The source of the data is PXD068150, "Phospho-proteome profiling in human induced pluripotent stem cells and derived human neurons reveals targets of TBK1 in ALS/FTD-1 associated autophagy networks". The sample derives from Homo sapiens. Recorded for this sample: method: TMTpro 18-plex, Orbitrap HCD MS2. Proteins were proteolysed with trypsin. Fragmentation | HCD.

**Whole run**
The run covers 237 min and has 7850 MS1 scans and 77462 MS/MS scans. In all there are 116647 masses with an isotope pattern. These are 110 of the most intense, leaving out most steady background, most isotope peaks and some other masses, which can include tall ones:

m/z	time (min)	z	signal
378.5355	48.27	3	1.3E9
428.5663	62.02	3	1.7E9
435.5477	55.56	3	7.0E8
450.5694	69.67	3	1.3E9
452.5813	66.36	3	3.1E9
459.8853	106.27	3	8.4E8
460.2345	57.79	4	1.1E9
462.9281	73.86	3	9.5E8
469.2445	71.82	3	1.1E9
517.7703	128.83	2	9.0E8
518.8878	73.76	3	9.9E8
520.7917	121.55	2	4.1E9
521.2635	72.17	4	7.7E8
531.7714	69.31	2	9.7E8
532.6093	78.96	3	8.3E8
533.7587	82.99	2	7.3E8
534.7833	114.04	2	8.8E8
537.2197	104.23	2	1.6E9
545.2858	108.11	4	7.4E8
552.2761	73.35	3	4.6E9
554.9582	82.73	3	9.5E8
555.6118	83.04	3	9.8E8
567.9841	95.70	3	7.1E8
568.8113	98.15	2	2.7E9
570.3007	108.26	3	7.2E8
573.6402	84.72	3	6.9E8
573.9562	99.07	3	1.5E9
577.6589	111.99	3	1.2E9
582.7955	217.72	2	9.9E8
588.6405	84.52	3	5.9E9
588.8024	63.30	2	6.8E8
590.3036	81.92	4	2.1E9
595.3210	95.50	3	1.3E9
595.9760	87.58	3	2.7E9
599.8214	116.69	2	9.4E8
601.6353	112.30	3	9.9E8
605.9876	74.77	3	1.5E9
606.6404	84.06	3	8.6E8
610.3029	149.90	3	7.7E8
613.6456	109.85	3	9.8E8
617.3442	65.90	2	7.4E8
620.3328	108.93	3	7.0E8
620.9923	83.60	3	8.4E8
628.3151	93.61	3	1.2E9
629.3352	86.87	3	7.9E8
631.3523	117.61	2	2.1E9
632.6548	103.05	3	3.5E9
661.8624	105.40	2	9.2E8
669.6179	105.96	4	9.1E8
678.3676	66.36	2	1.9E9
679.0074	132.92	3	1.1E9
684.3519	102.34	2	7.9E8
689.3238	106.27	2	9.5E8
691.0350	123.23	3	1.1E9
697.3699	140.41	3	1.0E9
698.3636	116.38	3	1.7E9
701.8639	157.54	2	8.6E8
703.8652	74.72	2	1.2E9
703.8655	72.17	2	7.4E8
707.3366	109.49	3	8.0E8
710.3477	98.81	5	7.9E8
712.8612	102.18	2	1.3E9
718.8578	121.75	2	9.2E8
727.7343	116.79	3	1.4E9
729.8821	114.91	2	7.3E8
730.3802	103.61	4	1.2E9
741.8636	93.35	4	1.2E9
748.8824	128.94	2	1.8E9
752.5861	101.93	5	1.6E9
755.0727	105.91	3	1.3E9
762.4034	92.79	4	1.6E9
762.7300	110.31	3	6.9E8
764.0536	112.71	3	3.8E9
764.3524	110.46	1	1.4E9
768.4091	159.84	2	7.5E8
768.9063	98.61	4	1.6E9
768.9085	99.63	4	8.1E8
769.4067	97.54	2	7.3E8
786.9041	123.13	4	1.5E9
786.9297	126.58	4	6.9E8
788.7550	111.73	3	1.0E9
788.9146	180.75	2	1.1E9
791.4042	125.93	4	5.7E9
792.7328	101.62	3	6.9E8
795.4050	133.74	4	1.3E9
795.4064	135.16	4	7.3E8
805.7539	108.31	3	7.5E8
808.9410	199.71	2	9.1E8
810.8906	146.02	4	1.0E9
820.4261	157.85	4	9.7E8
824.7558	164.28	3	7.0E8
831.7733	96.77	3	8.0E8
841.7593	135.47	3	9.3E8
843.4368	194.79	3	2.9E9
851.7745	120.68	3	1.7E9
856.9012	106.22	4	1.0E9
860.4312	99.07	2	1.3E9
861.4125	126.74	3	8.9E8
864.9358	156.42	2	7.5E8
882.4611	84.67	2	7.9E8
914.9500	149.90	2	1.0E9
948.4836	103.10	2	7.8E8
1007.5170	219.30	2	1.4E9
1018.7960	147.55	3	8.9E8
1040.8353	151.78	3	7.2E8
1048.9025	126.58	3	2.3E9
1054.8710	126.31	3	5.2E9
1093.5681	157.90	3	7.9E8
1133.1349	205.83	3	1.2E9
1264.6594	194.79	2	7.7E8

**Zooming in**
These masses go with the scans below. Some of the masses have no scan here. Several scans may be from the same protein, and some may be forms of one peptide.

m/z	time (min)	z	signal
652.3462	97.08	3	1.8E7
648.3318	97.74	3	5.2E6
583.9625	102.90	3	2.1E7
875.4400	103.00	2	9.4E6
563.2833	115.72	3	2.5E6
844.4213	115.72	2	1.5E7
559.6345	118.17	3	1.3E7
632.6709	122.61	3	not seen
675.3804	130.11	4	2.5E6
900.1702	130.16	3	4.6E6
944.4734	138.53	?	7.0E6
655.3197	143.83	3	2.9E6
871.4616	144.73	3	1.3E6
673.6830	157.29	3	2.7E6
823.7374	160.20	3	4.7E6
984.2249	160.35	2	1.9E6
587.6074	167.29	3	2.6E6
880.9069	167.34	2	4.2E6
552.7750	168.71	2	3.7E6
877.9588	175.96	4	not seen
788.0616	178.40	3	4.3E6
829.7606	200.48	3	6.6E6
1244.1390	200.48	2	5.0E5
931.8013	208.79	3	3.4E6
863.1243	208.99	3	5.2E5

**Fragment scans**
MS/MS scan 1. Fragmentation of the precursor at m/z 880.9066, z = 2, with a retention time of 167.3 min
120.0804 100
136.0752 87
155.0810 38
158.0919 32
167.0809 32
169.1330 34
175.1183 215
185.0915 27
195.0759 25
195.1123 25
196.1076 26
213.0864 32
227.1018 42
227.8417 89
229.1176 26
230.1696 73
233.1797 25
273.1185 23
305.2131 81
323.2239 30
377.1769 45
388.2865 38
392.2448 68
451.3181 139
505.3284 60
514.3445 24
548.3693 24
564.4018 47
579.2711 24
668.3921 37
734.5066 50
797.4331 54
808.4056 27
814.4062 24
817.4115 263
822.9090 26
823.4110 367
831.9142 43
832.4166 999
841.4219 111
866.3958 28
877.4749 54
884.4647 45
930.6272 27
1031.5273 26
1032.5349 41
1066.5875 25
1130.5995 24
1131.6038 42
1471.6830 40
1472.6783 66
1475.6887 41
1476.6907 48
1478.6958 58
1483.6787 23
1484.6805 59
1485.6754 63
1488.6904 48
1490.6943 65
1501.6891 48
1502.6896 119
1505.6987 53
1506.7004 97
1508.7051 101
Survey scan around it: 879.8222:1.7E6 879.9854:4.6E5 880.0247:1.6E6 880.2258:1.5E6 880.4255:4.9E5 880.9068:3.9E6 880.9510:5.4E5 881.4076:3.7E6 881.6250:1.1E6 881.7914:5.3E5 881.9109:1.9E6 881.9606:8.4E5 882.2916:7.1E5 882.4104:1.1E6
Interpretation: (tmtpro)-SLYESFVSS(ph)SDR (55%) / (tmtpro)-SLYESFVS(ph)SSDR (45%)
Ion assignments under the best match:
120.0804,immonium F
136.0752,immonium Y
158.0919,y1-NH3
175.1183,y1
273.1185,y2-NH3
305.2131,intact tag
377.1769,y3
392.2448,b1
505.3284,b2
668.3921,b3
797.4331,b4
831.9142,parent-H3PO4++
866.3958,y8-H3PO4
884.4647,b5
1031.5273,b6
1130.5995,b7

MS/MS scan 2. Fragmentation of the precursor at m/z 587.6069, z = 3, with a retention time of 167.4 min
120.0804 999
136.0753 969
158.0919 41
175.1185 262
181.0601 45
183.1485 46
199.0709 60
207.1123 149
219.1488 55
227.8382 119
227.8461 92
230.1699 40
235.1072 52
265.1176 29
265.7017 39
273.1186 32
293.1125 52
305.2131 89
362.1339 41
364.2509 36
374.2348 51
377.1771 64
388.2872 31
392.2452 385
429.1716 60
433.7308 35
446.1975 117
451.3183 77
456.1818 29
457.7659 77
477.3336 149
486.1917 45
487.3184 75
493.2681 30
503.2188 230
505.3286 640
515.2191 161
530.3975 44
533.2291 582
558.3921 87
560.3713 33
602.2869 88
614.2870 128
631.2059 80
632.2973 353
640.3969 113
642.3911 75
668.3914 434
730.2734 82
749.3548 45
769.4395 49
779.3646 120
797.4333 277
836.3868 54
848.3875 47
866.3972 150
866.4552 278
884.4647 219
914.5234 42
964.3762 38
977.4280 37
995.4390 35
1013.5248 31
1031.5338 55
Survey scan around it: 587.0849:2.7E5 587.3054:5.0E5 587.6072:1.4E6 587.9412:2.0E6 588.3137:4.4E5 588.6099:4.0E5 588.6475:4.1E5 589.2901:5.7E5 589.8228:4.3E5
Interpretation: (tmtpro)-SLYESFVSS(ph)SDR (85%) / (tmtpro)-SLYESFVS(ph)SSDR (10%)
Ion assignments under the best match:
120.0804,immonium F
136.0753,immonium Y
158.0919,y1-NH3
175.1185,y1
207.1123,internal SF-CO
235.1072,internal SF
265.1176,internal YE-CO
273.1186,y2-NH3
293.1125,internal YE
305.2131,intact tag
364.2509,a1
377.1771,y3
392.2452,b1
446.1975,y4-H3PO4
477.3336,a2
487.3184,b2-H2O
505.3286,b2
533.2291,y5-H3PO4
631.2059,y5
632.2973,y6-H3PO4
640.3969,a3
668.3914,b3
730.2734,y6
769.4395,a4
779.3646,y7-H3PO4
797.4333,b4
866.3972,y8-H3PO4
866.4552,b5-H2O
884.4647,b5
964.3762,y8
995.4390,y9-H3PO4
1013.5248,b6-H2O
1031.5338,b6

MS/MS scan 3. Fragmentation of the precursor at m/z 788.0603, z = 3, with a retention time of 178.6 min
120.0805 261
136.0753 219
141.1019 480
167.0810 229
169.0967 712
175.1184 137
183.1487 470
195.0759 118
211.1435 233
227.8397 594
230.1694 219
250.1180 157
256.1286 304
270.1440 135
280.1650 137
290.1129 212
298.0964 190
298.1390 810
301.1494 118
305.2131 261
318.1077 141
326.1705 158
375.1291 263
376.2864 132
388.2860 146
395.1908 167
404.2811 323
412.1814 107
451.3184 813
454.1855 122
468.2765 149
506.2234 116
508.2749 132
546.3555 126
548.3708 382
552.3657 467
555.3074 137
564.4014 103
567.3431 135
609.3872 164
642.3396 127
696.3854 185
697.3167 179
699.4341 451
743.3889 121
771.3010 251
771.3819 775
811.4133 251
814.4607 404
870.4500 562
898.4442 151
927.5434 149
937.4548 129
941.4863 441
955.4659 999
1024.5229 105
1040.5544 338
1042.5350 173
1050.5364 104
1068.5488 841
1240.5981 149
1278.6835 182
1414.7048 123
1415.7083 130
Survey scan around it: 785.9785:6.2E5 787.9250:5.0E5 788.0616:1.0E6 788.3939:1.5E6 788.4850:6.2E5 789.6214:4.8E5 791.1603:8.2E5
Interpretation: (tmtpro)-YSSEVATES(ph)PLDFTK(tmtpro) (99%)
Ion assignments:
120.0805,immonium F
136.0753,immonium Y
305.2131,intact tag
326.1705,internal PLD
451.3184,y1
468.2765,b1
552.3657,y2
555.3074,b2
642.3396,b3
699.4341,y3
743.3889,a4
771.3819,b4
814.4607,y4
870.4500,b5
927.5434,y5
941.4863,b6
1024.5229,b7-H2O
1042.5350,b7
1240.5981,b9-H3PO4

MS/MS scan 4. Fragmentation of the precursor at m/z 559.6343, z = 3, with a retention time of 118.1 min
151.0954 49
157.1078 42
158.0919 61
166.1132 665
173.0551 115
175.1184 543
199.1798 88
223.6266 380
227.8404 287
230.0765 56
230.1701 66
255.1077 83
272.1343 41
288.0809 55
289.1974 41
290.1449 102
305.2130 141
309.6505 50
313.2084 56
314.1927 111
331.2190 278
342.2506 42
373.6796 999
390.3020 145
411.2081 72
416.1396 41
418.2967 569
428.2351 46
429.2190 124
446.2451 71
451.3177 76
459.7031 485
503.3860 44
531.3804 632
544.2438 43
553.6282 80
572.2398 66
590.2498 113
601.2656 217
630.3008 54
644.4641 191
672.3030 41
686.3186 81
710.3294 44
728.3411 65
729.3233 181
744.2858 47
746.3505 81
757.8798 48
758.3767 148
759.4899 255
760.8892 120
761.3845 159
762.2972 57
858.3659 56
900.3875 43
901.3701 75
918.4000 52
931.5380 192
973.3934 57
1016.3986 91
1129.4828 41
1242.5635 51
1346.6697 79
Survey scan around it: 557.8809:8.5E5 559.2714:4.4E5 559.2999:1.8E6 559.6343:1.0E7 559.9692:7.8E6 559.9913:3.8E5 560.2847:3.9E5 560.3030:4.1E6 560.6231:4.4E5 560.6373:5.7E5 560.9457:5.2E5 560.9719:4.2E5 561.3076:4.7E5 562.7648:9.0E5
Interpretation: (tmtpro)-LLIDGDGAGDDRR (99%)
Ion assignments:
157.1078,y1-H2O
158.0919,y1-NH3
166.1132,y2++
173.0551,internal DG
175.1184,y1
223.6266,y3++
230.0765,internal GDG
272.1343,y4-H2O++
288.0809,internal DGD
305.2130,intact tag
309.6505,y5++
313.2084,y2-H2O
314.1927,y2-NH3
331.2190,y2
373.6796,y7++
390.3020,a1
418.2967,b1
428.2351,y3-H2O
429.2190,y3-NH3
446.2451,y3
459.7031,y9++
503.3860,a2
531.3804,b2
544.2438,y4-NH3
553.6282,parent-H2O+++
601.2656,y5-NH3
630.3008,y12++
644.4641,b3
672.3030,y6-NH3
728.3411,y7-H2O
729.3233,y7-NH3
746.3505,y7
759.4899,b4
900.3875,y9-H2O
901.3701,y9-NH3
918.4000,y9
931.5380,b6
1016.3986,y10-NH3
1129.4828,y11-NH3
1242.5635,y12-NH3
1346.6697,b11

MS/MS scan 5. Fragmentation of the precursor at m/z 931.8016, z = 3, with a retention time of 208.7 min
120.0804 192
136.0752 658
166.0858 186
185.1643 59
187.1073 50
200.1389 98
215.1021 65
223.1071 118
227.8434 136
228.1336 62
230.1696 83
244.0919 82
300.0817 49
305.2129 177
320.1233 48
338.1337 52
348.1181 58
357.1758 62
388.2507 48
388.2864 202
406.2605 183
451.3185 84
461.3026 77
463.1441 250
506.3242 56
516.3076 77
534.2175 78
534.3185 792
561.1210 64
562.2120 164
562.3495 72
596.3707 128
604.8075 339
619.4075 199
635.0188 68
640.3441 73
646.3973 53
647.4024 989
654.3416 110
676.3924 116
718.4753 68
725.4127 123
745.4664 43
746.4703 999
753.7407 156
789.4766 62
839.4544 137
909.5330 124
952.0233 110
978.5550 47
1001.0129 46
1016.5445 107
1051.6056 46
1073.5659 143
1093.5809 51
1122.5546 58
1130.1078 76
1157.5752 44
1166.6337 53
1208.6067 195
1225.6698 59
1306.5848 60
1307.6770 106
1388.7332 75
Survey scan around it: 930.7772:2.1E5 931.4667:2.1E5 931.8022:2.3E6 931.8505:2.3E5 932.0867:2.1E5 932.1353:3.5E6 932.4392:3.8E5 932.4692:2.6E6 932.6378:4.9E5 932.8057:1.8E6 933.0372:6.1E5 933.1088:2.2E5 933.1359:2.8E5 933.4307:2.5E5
Interpretation: (tmtpro)-TQIVYS(ph)DDVYK(tmtpro)ENLVDGF (99%)
Ion assignments:
120.0804,immonium F
136.0752,immonium Y
166.0858,y1
187.1073,internal DV-CO
200.1389,internal NL-CO
215.1021,internal DV
223.1071,y2
228.1336,internal NL
244.0919,internal EN
305.2129,intact tag
320.1233,y3-H2O
338.1337,y3
357.1758,internal ENL
406.2605,b1
506.3242,a2
516.3076,b2-H2O
534.3185,b2
561.1210,internal YS(ph)DD
562.3495,internal K(tmtpro)E
596.3707,internal YK(tmtpro)
619.4075,a3
647.4024,b3
676.3924,internal K(tmtpro)EN
718.4753,a4
725.4127,internal YK(tmtpro)E
746.4703,b4
789.4766,internal K(tmtpro)ENL
839.4544,internal YK(tmtpro)EN
909.5330,b5
952.0233,b11-H3PO4++
978.5550,b6-H3PO4
1001.0129,b11++
1016.5445,b12-H3PO4++
1073.5659,b13-H3PO4++
1093.5809,b7-H3PO4
1122.5546,b13++
1130.1078,b14-H3PO4++
1208.6067,b8-H3PO4
1225.6698,y8
1306.5848,b8
1307.6770,b9-H3PO4
1388.7332,y9

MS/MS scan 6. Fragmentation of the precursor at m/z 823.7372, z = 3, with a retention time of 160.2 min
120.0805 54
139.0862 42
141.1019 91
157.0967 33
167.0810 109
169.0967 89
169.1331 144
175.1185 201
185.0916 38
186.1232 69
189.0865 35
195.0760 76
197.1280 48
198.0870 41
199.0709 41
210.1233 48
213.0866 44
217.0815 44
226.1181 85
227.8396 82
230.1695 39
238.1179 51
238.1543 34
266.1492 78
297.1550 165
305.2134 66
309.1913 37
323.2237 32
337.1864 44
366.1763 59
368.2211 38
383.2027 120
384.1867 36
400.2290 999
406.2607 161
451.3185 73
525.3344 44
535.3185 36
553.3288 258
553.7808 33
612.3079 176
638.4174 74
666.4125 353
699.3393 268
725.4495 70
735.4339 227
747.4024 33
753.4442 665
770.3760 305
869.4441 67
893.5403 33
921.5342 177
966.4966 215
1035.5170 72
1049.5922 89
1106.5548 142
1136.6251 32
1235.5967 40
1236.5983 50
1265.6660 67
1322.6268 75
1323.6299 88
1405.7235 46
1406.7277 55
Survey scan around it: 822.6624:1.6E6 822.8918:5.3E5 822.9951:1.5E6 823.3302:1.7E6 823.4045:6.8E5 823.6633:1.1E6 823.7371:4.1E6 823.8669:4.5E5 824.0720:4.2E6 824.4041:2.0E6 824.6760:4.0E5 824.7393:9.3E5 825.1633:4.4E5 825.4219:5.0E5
Interpretation: (tmtpro)-TFLSPAQSEAS(ph)PVASPDPQR (99%)
Ion assignments:
120.0805,immonium F
141.1019,internal PA-CO
157.0967,internal SP-CO
167.0810,internal SP-H2O
169.0967,internal PA
169.1331,internal PV-CO
175.1185,y1
185.0916,internal SP
189.0865,internal SE-CO
197.1280,internal PV
199.0709,internal SE-H2O
213.0866,internal PD
217.0815,internal SE
226.1181,internal PQ
297.1550,internal PAQ
305.2134,intact tag
383.2027,y3-NH3
384.1867,internal SPAQ
400.2290,y3
406.2607,b1
525.3344,a2
535.3185,b2-H2O
553.3288,b2
553.7808,y11-H3PO4++
612.3079,y5
638.4174,a3
666.4125,b3
699.3393,y6
725.4495,a4
735.4339,b4-H2O
753.4442,b4
770.3760,y7
869.4441,y8
893.5403,a6
921.5342,b6
966.4966,y9
1035.5170,y10-H3PO4
1049.5922,b7
1106.5548,y11-H3PO4
1136.6251,b8
1235.5967,y12-H3PO4
1236.5983,y12-H3PO4 iso1
1265.6660,b9
1322.6268,y13-H3PO4
1323.6299,y13-H3PO4 iso1
1405.7235,b11-H3PO4
1406.7277,b11-H3PO4 iso1

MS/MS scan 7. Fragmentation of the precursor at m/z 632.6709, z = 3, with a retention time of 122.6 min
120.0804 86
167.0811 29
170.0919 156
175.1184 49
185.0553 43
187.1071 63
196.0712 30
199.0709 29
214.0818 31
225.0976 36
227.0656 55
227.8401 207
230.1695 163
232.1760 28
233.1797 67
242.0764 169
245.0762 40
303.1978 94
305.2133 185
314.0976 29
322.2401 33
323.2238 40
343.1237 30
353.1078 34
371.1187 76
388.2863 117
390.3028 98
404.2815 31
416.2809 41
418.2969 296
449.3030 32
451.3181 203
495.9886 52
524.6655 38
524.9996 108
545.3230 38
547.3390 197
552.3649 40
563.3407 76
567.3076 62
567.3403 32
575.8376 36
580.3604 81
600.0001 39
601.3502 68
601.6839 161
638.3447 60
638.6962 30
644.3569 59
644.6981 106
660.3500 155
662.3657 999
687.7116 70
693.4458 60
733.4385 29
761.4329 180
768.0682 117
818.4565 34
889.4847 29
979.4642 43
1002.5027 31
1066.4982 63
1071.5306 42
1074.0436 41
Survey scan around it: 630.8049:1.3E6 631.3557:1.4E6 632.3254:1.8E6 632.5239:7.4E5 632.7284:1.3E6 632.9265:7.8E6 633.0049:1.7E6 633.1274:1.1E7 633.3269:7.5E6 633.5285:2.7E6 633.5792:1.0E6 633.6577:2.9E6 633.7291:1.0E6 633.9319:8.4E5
Interpretation: (tmtpro)-FDAPEDSHLEK(tmtpro) (90%)
Ion assignments:
120.0804,immonium F
305.2133,intact tag
451.3181,y1
567.3076,b2
580.3604,y2
638.3447,b3
693.4458,y3
979.4642,b6
1066.4982,b7

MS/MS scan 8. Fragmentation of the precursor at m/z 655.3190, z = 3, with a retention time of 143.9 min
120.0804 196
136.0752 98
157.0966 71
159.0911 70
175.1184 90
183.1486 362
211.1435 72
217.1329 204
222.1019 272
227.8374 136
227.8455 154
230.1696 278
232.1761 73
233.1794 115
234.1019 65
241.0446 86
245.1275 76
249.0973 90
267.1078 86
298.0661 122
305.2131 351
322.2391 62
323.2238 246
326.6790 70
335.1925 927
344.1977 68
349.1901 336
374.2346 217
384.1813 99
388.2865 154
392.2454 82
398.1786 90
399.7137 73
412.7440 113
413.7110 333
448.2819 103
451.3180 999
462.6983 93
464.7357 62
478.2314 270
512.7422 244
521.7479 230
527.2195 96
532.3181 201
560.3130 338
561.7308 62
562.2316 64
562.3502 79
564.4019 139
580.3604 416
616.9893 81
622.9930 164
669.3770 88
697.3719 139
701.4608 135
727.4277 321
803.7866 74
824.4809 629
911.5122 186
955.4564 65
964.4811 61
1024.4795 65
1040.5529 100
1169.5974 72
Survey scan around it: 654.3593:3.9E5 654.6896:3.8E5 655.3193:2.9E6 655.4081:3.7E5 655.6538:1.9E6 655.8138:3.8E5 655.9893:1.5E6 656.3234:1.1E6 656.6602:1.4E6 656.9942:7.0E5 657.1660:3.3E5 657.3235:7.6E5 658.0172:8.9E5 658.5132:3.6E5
Interpretation: (tmtpro)-S(ph)WHEESPFEK(tmtpro) (99%)
Ion assignments:
120.0804,immonium F
159.0911,immonium W
217.1329,internal PF-CO
245.1275,internal PF
249.0973,internal HE-H2O
267.1078,internal HE
305.2131,intact tag
349.1901,b3-H3PO4++
398.1786,b3++
412.7440,y4++
413.7110,b4-H3PO4++
451.3180,y1
462.6983,b4++
478.2314,b5-H3PO4++
521.7479,b6-H3PO4++
527.2195,b5++
560.3130,b2-H3PO4
561.7308,b6-H2O++
562.2316,b6-H2O++ iso1
562.3502,y2-H2O
580.3604,y2
697.3719,b3-H3PO4
727.4277,y3
824.4809,y4
911.5122,y5
955.4564,b5-H3PO4
1040.5529,y6
1169.5974,y7

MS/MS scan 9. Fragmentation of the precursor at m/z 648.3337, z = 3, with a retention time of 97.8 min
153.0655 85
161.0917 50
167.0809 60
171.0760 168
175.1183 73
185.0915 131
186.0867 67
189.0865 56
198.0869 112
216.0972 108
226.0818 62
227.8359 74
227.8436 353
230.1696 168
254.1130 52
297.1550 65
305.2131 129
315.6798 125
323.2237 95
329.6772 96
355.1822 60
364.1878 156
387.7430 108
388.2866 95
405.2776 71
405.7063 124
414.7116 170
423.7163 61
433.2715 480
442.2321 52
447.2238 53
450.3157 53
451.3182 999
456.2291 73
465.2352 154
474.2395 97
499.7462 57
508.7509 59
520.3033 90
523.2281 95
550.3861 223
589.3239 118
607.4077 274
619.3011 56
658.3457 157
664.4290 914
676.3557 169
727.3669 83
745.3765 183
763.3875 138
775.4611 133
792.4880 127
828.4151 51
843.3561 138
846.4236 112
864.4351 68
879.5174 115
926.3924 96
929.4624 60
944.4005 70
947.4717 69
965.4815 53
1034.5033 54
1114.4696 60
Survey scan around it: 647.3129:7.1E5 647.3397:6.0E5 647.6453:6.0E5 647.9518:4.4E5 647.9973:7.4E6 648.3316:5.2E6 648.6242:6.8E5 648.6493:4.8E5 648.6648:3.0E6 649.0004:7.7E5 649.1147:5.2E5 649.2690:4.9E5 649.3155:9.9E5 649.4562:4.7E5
Interpretation: (tmtpro)-QSS(ph)SSTTSQGGVK(tmtpro) picked at isotope +1 (80%) / (tmtpro)-QSSS(ph)STTSQGGVK(tmtpro) picked at isotope +1 (15%)
Ion assignments under the best match:
161.0917,internal ST-CO
171.0760,internal ST-H2O
186.0867,internal QG
189.0865,internal ST
198.0869,internal SQ-H2O
216.0972,internal SQ
305.2131,intact tag
405.2776,a1
433.2715,b1
451.3182,y1
520.3033,b2
550.3861,y2
589.3239,b3-H3PO4
607.4077,y3
664.4290,y4
676.3557,b4-H3PO4
763.3875,b5-H3PO4
775.4611,y5-NH3
792.4880,y5
843.3561,b5-H2O
864.4351,b6-H3PO4
879.5174,y6
944.4005,b6-H2O
965.4815,b7-H3PO4

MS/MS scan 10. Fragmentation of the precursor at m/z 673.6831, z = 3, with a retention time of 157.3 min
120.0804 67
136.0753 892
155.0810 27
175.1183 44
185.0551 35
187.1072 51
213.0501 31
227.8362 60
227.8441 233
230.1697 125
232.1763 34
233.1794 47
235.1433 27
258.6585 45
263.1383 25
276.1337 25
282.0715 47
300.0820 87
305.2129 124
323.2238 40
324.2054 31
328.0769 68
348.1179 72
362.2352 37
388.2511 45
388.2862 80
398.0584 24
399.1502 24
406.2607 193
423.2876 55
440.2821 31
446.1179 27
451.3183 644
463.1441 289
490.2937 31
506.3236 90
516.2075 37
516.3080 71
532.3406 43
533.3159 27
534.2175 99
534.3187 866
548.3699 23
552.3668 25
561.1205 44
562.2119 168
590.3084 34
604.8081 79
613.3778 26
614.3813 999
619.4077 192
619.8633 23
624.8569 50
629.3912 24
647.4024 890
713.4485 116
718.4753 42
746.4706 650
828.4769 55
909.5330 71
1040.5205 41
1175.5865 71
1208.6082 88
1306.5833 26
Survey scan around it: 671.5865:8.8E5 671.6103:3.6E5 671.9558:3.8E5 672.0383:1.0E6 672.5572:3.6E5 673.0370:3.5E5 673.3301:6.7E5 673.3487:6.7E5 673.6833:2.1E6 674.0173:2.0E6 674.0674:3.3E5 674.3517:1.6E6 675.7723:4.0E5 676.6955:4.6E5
Relative to scan 5, the neutral mass is about 774.36 Da lighter. Recurring here: scan 5's b1, b2, b3, b4, b5 and b8. Moved by the same mass: scan 5's y8 to 451.3183 (y1 here), y9 to 614.3813 (y2 here).
Interpretation: (tmtpro)-TQIVYS(ph)DDVYK(tmtpro) (99%)
Ion assignments:
136.0753,immonium Y
235.1433,internal VY-CO
263.1383,internal VY
305.2129,intact tag
398.0584,internal S(ph)DD
406.2607,b1
451.3183,y1
506.3236,a2
516.3080,b2-H2O
534.3187,b2
561.1205,internal YS(ph)DD
614.3813,y2
619.4077,a3
629.3912,b3-H2O
647.4024,b3
713.4485,y3
718.4753,a4
746.4706,b4
828.4769,y4
909.5330,b5
1175.5865,y7-H3PO4
1208.6082,b8-H3PO4
1306.5833,b8

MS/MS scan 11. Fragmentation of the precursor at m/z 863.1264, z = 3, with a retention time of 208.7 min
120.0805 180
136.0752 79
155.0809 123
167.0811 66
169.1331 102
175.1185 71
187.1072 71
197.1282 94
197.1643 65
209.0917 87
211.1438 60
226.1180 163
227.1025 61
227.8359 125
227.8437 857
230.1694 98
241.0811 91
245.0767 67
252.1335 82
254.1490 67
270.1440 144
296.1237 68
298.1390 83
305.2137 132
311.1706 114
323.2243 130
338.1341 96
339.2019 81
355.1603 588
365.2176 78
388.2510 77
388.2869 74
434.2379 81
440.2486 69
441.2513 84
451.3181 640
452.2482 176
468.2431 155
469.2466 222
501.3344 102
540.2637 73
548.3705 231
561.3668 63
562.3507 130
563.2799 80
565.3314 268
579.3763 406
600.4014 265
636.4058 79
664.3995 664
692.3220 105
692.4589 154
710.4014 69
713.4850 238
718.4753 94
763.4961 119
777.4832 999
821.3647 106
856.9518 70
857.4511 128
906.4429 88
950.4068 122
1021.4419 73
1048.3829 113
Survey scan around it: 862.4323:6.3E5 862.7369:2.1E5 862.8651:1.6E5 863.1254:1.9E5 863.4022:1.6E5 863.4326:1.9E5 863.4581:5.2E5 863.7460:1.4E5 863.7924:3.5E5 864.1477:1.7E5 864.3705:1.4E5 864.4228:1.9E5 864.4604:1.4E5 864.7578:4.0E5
Interpretation: (tmtpro)-M(ox)LVIPPGLS(ph)EEEEALQK(tmtpro) (99%)
Ion assignments:
252.1335,internal PPG
305.2137,intact tag
365.2176,internal IPPG
451.3181,y1
452.2482,b1
501.3344,b2-CH4SO
561.3668,y2-H2O
562.3507,y2-NH3
565.3314,b2
579.3763,y2
600.4014,b3-CH4SO
636.4058,a3
664.3995,b3
692.4589,y3
713.4850,b4-CH4SO
763.4961,y4
777.4832,b4
856.9518,y13-H3PO4++
857.4511,parent-NH3+++

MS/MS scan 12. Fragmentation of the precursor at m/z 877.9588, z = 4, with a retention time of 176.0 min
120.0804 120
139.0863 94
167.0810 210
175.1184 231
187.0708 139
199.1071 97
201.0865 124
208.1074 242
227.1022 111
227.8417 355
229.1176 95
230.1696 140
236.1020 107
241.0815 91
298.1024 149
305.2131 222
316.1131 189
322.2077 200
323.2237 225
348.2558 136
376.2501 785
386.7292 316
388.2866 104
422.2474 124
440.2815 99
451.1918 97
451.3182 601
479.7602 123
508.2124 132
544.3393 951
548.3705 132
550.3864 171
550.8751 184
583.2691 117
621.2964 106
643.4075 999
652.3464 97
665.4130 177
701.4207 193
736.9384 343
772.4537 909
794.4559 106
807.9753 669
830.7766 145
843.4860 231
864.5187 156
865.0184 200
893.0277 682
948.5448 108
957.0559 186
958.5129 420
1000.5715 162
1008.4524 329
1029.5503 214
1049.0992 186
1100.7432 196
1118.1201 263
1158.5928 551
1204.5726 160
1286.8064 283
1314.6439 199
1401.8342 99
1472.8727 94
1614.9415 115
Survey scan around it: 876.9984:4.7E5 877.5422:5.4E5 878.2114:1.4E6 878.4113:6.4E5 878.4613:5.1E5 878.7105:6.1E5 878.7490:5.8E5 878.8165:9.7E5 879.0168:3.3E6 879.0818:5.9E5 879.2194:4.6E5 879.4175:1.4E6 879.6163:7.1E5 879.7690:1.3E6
Interpretation: (tmtpro)-APAVEADAESS(ph)PSQGLAAADGEGPLLLK(tmtpro)R (85%) / (tmtpro)-APAVEADAES(ph)SPSQGLAAADGEGPLLLK(tmtpro)R (10%)
Ion assignments under the best match:
175.1184,y1
187.0708,internal AD
201.0865,internal EA
229.1176,internal VE
298.1024,internal EAD-H2O
305.2131,intact tag
316.1131,internal EAD
348.2558,a1
376.2501,b1
544.3393,b3
550.8751,y7++
583.2691,internal PAVEAD
643.4075,b4
701.4207,y10++
736.9384,y11++
772.4537,b5
807.9753,y13++
843.4860,b6
864.5187,y14++
865.0184,y14++ iso1
893.0277,y15++
948.5448,y16-NH3++
957.0559,y16++
958.5129,b7
1000.5715,y17++
1029.5503,b8
1049.0992,y18++
1100.7432,y7
1158.5928,b9
1286.8064,y9
1314.6439,b11-H3PO4
1401.8342,y10
1472.8727,y11
1614.9415,y13

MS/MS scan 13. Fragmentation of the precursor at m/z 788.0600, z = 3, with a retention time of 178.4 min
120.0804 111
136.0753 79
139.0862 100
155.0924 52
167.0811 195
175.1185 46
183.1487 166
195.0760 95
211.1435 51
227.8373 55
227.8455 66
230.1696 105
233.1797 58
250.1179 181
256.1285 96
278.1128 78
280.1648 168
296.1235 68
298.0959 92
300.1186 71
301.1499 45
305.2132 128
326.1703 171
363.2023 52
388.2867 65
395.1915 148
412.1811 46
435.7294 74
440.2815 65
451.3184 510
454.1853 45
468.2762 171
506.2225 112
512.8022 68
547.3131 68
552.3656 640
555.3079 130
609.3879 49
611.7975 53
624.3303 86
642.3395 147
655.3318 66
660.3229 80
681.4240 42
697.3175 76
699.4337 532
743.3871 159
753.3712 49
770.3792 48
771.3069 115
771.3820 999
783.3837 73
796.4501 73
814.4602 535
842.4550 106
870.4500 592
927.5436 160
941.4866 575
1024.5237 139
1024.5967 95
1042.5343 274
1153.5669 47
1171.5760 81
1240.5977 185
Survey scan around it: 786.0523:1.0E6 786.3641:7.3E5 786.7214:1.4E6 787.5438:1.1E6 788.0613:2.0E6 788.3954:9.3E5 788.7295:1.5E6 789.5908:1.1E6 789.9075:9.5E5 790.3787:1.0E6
Same precursor as scan 3 and at about the same time. Recurring here: scan 3's b5, b6, b7, y1, y2, y3, y4 and y5.
Interpretation: (tmtpro)-YSSEVATES(ph)PLDFTK(tmtpro) (99%)
Ion assignments:
120.0804,immonium F
136.0753,immonium Y
183.1487,internal PL-CO
211.1435,internal PL
305.2132,intact tag
326.1703,internal PLD
440.2815,a1
451.3184,y1
468.2762,b1
512.8022,y6++
547.3131,y7-H3PO4++
552.3656,y2
555.3079,b2
624.3303,b3-H2O
642.3395,b3
681.4240,y3-H2O
699.4337,y3
743.3871,a4
753.3712,b4-H2O
771.3820,b4
796.4501,y4-H2O
814.4602,y4
842.4550,a5
870.4500,b5
927.5436,y5
941.4866,b6
1024.5237,b7-H2O
1024.5967,y6
1042.5343,b7
1153.5669,b8-H2O
1171.5760,b8
1240.5977,b9-H3PO4

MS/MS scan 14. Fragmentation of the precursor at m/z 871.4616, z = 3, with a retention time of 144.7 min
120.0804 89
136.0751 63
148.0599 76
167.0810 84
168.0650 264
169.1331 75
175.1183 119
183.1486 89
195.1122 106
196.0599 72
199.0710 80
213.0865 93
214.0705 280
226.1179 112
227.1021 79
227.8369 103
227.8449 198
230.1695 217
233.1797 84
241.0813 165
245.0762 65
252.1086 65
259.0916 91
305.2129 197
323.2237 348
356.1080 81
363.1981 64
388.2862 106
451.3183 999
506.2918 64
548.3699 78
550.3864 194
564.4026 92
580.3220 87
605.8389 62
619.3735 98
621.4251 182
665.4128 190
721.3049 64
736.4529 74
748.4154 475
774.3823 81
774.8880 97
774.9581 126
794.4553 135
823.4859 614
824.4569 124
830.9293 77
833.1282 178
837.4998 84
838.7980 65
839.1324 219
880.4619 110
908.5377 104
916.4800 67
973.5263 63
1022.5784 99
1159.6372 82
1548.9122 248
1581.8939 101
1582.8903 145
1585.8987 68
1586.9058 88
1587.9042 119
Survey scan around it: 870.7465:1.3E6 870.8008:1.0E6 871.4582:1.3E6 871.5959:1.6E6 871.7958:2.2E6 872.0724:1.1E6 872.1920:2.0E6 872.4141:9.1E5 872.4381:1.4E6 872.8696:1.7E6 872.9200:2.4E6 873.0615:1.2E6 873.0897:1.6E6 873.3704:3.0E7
Interpretation: (tmtpro)-NSLEPQTT(ph)VVHNATDGIK(tmtpro) (45%) / (tmtpro)-NSLEPQT(ph)TVVHNATDGIK(tmtpro) (40%)
Ion assignments under the best match:
305.2129,intact tag
451.3183,y1
506.2918,b2
564.4026,y2
580.3220,y8++
619.3735,b3
621.4251,y3
736.4529,y4
748.4154,b4
837.4998,y5
838.7980,parent-H3PO4+++
908.5377,y6
973.5263,b6
1022.5784,y7
1159.6372,y8

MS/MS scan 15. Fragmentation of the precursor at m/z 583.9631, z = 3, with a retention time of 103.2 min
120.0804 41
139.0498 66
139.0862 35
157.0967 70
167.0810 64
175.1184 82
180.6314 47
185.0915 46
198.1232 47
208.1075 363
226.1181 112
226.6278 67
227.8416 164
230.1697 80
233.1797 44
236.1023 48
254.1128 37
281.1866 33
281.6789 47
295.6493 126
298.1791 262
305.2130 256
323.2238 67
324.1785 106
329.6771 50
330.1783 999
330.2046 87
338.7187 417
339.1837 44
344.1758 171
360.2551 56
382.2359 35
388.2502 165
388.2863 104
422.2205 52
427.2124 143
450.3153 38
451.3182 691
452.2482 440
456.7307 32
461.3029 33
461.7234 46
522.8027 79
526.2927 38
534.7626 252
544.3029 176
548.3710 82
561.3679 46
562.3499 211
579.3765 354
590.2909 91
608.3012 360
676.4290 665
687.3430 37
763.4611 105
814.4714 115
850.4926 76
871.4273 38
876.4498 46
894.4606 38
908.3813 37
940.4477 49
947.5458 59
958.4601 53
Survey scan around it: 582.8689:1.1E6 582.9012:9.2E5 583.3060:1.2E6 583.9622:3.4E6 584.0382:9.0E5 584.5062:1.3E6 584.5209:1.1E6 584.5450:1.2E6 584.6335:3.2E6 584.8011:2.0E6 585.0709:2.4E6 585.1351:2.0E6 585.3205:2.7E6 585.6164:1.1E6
Interpretation: (tmtpro)-M(ox)SS(ph)PPSSPQK(tmtpro) (90%) / (tmtpro)-M(ox)S(ph)SPPSSPQK(tmtpro) (10%)
Ion assignments under the best match:
157.0967,internal PS-CO
167.0810,internal PS-H2O
185.0915,internal PS
198.1232,internal PQ-CO
226.1181,internal PQ
281.6789,y2-NH3++
305.2130,intact tag
330.2046,y3-NH3++
338.7187,y3++
382.2359,y4++
451.3182,y1
452.2482,b1
522.8027,y7++
561.3679,y2-H2O
562.3499,y2-NH3
579.3765,y2
608.3012,b3-H3PO4
676.4290,y3
763.4611,y4
850.4926,y5
947.5458,y6

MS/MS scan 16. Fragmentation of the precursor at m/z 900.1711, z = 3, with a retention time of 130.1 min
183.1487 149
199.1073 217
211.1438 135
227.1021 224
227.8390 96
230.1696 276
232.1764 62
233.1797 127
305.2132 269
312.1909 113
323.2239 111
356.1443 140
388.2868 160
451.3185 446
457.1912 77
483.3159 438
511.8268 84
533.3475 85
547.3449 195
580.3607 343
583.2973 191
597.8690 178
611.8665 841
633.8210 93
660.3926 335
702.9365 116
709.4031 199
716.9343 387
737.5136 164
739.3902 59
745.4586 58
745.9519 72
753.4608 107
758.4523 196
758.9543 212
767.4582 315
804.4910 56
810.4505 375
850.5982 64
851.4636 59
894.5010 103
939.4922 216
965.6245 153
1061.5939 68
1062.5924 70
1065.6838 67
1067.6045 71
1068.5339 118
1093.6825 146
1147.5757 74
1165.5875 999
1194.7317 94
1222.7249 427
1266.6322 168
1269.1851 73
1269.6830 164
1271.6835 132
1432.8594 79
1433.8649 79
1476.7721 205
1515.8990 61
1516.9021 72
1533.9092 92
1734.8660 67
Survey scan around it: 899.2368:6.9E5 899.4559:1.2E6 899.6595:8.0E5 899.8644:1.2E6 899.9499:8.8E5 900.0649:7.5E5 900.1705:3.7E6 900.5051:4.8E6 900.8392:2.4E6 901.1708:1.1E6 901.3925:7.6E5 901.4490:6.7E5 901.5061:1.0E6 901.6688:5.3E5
Interpretation: (tmtpro)-K(tmtpro)IDGAEPLTPEETEEK(tmtpro) (99%)
Ion assignments:
183.1487,internal PL-CO
199.1073,internal TP
211.1438,internal PL
227.1021,internal EP
305.2132,intact tag
312.1909,internal PLT
356.1443,internal PEE
451.3185,y1
457.1912,internal TPEE
483.3159,b3++
511.8268,b4++
547.3449,b5++
580.3607,y2
583.2973,y7++
611.8665,b6++
633.8210,y8++
660.3926,b7++
709.4031,y3
716.9343,b8++
737.5136,b1
758.4523,b9-H2O++
758.9543,b9-H2O++ iso1
767.4582,b9++
810.4505,y4
850.5982,b2
939.4922,y5
965.6245,b3
1065.6838,a5
1068.5339,y6
1093.6825,b5
1147.5757,y7-H2O
1165.5875,y7
1194.7317,a6
1222.7249,b6
1266.6322,y8
1432.8594,b8
1433.8649,b8 iso1
1476.7721,y10
1515.8990,b9-H2O
1516.9021,b9-H2O iso1
1533.9092,b9

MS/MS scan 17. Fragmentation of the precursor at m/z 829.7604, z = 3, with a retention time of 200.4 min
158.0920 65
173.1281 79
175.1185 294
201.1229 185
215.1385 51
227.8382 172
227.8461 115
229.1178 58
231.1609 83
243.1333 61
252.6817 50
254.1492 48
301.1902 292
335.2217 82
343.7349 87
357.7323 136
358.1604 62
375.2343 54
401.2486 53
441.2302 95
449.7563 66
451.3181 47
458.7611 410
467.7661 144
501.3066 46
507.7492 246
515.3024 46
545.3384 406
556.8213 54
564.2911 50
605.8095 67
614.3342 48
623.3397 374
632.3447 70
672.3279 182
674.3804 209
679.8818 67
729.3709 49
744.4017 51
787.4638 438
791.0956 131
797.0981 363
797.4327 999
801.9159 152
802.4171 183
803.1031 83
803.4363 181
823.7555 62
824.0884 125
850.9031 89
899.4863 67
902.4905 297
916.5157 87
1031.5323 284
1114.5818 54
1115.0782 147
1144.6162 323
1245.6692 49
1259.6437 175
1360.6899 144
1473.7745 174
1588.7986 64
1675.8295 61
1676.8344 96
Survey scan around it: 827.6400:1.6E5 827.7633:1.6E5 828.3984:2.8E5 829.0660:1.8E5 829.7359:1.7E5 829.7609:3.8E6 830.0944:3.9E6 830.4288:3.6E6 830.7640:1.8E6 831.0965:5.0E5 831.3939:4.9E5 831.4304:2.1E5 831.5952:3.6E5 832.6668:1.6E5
Interpretation: (tmtpro)-RAS(ph)LSDLTDLEDIEGLTVR (99%)
Ion assignments:
158.0920,y1-NH3
173.1281,internal LS-CO
175.1185,y1
201.1229,internal LS
215.1385,internal LT
229.1178,internal DL
231.1609,b1++
243.1333,internal LE
301.1902,b3-H3PO4++
357.7323,b4-H3PO4++
358.1604,internal DLE
375.2343,y3
401.2486,b5-H3PO4++
441.2302,b5-H2O++
458.7611,b6-H3PO4++
507.7492,b6++
515.3024,b7-H3PO4++
545.3384,y5
564.2911,b7++
605.8095,b8-H2O++
623.3397,b9-H3PO4++
672.3279,b9++
674.3804,y6
679.8818,b10-H3PO4++
744.4017,b11-H3PO4++
787.4638,y7
797.0981,parent-H3PO4+++
797.4327,parent-H3PO4+++ iso1
801.9159,b12-H3PO4++
802.4171,b12-H3PO4++ iso1
823.7555,parent-H2O+++
824.0884,parent-NH3+++
850.9031,b12++
902.4905,y8
916.5157,b6-H3PO4
1031.5323,y9
1144.6162,y10
1245.6692,b9-H3PO4
1259.6437,y11
1360.6899,y12
1473.7745,y13
1588.7986,y14
1675.8295,y15
1676.8344,y15 iso1

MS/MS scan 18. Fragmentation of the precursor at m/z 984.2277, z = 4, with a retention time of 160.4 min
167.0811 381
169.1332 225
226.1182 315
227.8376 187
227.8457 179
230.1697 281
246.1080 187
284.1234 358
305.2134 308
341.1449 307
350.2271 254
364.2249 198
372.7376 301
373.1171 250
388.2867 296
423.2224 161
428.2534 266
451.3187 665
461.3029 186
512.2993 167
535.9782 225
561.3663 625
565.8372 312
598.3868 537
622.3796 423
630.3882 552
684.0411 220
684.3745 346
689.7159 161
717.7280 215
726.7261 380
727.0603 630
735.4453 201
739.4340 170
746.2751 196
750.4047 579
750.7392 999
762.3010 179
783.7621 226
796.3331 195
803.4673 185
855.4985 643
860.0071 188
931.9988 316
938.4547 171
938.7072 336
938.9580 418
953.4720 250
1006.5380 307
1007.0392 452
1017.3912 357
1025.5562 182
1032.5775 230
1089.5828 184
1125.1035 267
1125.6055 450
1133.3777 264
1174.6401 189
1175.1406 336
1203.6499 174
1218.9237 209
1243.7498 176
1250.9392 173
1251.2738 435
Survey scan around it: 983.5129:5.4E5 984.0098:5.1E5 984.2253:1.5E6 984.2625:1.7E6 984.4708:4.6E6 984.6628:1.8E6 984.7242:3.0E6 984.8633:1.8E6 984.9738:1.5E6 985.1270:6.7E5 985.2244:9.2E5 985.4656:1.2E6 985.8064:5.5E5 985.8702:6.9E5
Interpretation: (tmtpro)-K(tmtpro)YTELPHGAISEDQAVGPADIPC(cam)DS(ph)TGQTST (35%) / (tmtpro)-K(tmtpro)YTELPHGAISEDQAVGPADIPC(cam)DST(ph)GQTST (20%) / (tmtpro)-K(tmtpro)YTELPHGAISEDQAVGPADIPC(cam)DSTGQTS(ph)T (15%) / (tmtpro)-K(tmtpro)YTELPHGAISEDQAVGPADIPC(cam)DSTGQT(ph)ST (15%)
Ion assignments under the best match:
226.1182,internal GPA
284.1234,internal PAD
305.2134,intact tag
341.1449,internal GPAD
373.1171,internal PC(cam)D
512.2993,b8+++
535.9782,b9+++
565.8372,b4++
622.3796,b5++
684.0411,b13+++
684.3745,b13+++ iso1
726.7261,b14+++
727.0603,b14+++ iso1
739.4340,b7++
750.4047,b15+++
750.7392,b15+++ iso1
803.4673,b9++
860.0071,b10++
1025.5562,b13++
1089.5828,b14++
1125.1035,b15++
1125.6055,b15++ iso1
1133.3777,y10
1174.6401,b16++
1175.1406,b16++ iso1
1243.7498,b5

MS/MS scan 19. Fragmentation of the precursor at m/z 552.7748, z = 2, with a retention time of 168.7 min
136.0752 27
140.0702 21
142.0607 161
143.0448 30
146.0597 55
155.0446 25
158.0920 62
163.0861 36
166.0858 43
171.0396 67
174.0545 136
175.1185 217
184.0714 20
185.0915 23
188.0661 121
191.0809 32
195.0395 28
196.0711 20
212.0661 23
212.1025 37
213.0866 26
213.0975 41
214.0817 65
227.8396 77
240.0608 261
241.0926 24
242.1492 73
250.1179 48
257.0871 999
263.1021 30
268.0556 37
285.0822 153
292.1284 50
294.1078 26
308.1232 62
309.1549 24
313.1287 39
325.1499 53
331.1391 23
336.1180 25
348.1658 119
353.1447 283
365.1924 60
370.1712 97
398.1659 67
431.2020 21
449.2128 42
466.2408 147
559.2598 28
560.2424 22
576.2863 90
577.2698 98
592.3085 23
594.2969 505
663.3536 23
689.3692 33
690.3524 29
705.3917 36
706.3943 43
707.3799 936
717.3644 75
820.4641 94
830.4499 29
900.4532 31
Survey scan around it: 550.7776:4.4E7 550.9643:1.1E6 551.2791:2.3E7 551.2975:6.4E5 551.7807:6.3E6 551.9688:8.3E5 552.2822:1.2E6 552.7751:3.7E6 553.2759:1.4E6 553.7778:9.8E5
Interpretation: unknown

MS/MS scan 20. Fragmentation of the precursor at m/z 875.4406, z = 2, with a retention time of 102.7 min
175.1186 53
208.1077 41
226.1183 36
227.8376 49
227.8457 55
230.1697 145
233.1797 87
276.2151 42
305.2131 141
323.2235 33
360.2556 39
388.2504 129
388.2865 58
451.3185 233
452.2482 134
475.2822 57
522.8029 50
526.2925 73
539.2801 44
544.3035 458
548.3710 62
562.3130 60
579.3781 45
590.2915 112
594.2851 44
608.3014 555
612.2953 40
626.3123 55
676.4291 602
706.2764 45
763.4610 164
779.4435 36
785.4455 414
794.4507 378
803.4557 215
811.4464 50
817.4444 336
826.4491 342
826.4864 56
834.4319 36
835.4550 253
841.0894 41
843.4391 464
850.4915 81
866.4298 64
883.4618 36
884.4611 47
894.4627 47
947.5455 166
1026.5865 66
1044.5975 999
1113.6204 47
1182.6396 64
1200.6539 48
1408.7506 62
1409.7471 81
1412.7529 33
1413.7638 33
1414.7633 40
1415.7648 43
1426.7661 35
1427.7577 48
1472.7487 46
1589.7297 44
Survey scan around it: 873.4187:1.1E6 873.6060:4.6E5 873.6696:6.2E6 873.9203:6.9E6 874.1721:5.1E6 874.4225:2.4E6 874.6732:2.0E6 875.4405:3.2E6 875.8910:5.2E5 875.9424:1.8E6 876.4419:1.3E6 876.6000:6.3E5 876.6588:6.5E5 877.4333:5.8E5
Same neutral mass as scan 15, in a different charge state. Recurring here: scan 15's b1, y1, y2, y3, y4, y5, y6 and y7++.
Interpretation: (tmtpro)-M(ox)SS(ph)PPSSPQK(tmtpro) (99%)
Ion assignments:
226.1183,internal PQ
305.2131,intact tag
451.3185,y1
452.2482,b1
475.2822,b2-CH4SO
522.8029,y7++
539.2801,b2
579.3781,y2
594.2851,internal PPSSPQ
608.3014,b3-H3PO4
676.4291,y3
706.2764,b3
763.4610,y4
826.4491,parent-H3PO4++
843.4391,parent-CH4SO++
850.4915,y5
866.4298,parent-H2O++
947.5455,y6
1026.5865,y7-H2O
1044.5975,y7
1113.6204,y8-H3PO4
1200.6539,y9-H3PO4

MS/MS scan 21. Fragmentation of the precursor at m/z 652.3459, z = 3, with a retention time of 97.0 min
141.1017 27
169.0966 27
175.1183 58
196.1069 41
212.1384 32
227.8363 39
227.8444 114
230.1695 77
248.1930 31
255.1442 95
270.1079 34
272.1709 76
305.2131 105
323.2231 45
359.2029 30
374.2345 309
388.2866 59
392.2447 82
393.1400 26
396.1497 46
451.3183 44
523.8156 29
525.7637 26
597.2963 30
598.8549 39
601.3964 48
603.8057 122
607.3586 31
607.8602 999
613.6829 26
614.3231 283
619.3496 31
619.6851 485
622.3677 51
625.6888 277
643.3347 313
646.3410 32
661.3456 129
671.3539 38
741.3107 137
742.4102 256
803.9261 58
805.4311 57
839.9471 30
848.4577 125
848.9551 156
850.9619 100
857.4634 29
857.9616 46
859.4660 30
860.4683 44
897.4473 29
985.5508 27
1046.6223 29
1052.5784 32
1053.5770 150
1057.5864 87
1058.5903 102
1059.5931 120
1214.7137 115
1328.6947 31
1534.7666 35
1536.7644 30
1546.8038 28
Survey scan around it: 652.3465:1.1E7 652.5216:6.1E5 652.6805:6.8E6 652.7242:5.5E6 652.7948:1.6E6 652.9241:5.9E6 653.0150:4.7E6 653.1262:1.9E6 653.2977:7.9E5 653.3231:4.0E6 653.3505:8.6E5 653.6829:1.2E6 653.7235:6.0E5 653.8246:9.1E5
Interpretation: (tmtpro)-S(ph)PGDPAK(tmtpro)PASSPR (99%)
Ion assignments:
141.1017,internal PA-CO
169.0966,internal PA
175.1183,y1
255.1442,y2-NH3
270.1079,internal PGD
272.1709,y2
305.2131,intact tag
359.2029,y3
523.8156,y7++
597.2963,y6-NH3
598.8549,y9-H2O++
601.3964,internal PAK(tmtpro)
607.8602,y9++
614.3231,y6
619.6851,parent-H3PO4+++
622.3677,b7-H3PO4++
643.3347,b4-H3PO4
646.3410,parent-H2O+++
671.3539,b7++
741.3107,b4
742.4102,y12++
1046.6223,y7
1214.7137,y9

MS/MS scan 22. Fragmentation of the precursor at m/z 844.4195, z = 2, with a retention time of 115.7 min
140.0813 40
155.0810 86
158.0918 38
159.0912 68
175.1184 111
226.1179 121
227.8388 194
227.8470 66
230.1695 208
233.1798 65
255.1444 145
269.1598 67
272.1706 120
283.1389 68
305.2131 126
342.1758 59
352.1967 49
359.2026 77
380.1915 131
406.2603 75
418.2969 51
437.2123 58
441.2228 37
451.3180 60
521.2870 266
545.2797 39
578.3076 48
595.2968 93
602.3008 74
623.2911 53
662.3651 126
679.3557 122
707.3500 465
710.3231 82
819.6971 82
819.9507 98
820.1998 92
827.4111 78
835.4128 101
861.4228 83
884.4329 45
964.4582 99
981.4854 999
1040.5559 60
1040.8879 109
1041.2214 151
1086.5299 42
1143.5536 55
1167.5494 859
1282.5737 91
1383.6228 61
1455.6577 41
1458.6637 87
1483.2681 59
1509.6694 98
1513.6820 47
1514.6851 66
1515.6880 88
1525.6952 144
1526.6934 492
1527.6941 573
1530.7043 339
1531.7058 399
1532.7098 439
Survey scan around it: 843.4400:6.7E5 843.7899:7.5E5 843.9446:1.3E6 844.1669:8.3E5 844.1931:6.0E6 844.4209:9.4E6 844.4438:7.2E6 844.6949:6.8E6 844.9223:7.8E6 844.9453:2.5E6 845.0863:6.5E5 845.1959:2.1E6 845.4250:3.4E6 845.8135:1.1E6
Interpretation: (tmtpro)-TDGEPGPQGWSPR (99%)
Ion assignments:
155.0810,internal PG
158.0918,y1-NH3
159.0912,immonium W
175.1184,y1
226.1179,internal PQ
255.1444,y2-NH3
272.1706,y2
283.1389,internal GPQ
305.2131,intact tag
342.1758,y3-NH3
359.2026,y3
380.1915,internal PGPQ
406.2603,b1
437.2123,internal PGPQG
521.2870,b2
545.2797,y4
578.3076,b3
602.3008,y5
623.2911,internal PGPQGW
679.3557,a4
707.3500,b4
827.4111,y7
835.4128,parent-H2O++
861.4228,b6
884.4329,y8
964.4582,y9-NH3
981.4854,y9
1086.5299,b8
1143.5536,b9
1167.5494,y11
1282.5737,y12

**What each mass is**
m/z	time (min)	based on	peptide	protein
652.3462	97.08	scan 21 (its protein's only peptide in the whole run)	(tmtpro)-S(ph)PGDPAK(tmtpro)PASSPR	HJURP (rests on one peptide)
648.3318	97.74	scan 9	(tmtpro)-QSS(ph)SSTTSQGGVK(tmtpro) picked at isotope +1 (site uncertain)	NELFE
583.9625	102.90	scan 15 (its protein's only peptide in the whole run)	(tmtpro)-M(ox)SS(ph)PPSSPQK(tmtpro) (site uncertain)	FNDC3A (rests on one peptide)
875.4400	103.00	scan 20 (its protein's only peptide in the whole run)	(tmtpro)-M(ox)SS(ph)PPSSPQK(tmtpro)	FNDC3A (rests on one peptide)
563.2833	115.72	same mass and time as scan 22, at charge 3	(tmtpro)-TDGEPGPQGWSPR	DCTPP1
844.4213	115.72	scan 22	(tmtpro)-TDGEPGPQGWSPR	DCTPP1
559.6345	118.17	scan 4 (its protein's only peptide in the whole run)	(tmtpro)-LLIDGDGAGDDRR	THOC7 (rests on one peptide)
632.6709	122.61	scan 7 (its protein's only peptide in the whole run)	(tmtpro)-FDAPEDSHLEK(tmtpro)	SDHAF4 (rests on one peptide)
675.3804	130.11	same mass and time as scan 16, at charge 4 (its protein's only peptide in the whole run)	(tmtpro)-K(tmtpro)IDGAEPLTPEETEEK(tmtpro)	SMARCA1 (rests on one peptide)
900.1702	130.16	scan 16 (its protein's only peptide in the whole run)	(tmtpro)-K(tmtpro)IDGAEPLTPEETEEK(tmtpro)	SMARCA1 (rests on one peptide)
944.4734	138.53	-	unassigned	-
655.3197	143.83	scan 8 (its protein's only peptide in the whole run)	(tmtpro)-S(ph)WHEESPFEK(tmtpro)	DUSP16 (rests on one peptide)
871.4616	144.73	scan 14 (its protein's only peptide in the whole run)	(tmtpro)-NSLEPQTT(ph)VVHNATDGIK(tmtpro) (site uncertain)	CAMK2G (rests on one peptide)
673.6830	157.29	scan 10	(tmtpro)-TQIVYS(ph)DDVYK(tmtpro)	NELFE
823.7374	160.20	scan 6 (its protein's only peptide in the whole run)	(tmtpro)-TFLSPAQSEAS(ph)PVASPDPQR	FAM184A (rests on one peptide)
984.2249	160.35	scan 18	(tmtpro)-K(tmtpro)YTELPHGAISEDQAVGPADIPC(cam)DS(ph)TGQTST (site uncertain)	DCTPP1
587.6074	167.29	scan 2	(tmtpro)-SLYESFVSS(ph)SDR (site uncertain)	NELFE
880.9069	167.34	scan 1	(tmtpro)-SLYESFVSS(ph)SDR (site uncertain)	NELFE
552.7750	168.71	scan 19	unassigned	-
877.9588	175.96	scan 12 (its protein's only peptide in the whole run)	(tmtpro)-APAVEADAESS(ph)PSQGLAAADGEGPLLLK(tmtpro)R (site uncertain)	DCAF12L1 (rests on one peptide)
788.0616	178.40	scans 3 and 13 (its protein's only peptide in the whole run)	(tmtpro)-YSSEVATES(ph)PLDFTK(tmtpro)	NOC3L (rests on one peptide)
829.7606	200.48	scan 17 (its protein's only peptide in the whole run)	(tmtpro)-RAS(ph)LSDLTDLEDIEGLTVR	RFFL (rests on one peptide)
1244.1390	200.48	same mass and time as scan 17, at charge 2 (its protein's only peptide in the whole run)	(tmtpro)-RAS(ph)LSDLTDLEDIEGLTVR	RFFL (rests on one peptide)
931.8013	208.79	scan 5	(tmtpro)-TQIVYS(ph)DDVYK(tmtpro)ENLVDGF	NELFE
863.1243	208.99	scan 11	(tmtpro)-M(ox)LVIPPGLS(ph)EEEEALQK(tmtpro)	NELFE

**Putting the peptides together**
- Scans 1, 2, 5, 9, 10 and 11: 5 peptides of Negative elongation factor E (NELFE, P18615). These scans cover residues 1-17, 35-47, 131-142 and 363-380 of its 380 residues.
- Scans 18 and 22: 2 peptides of dCTP pyrophosphatase 1 (DCTPP1, Q9H773). These scans cover residues 75-87 and 140-170 of its 170 residues.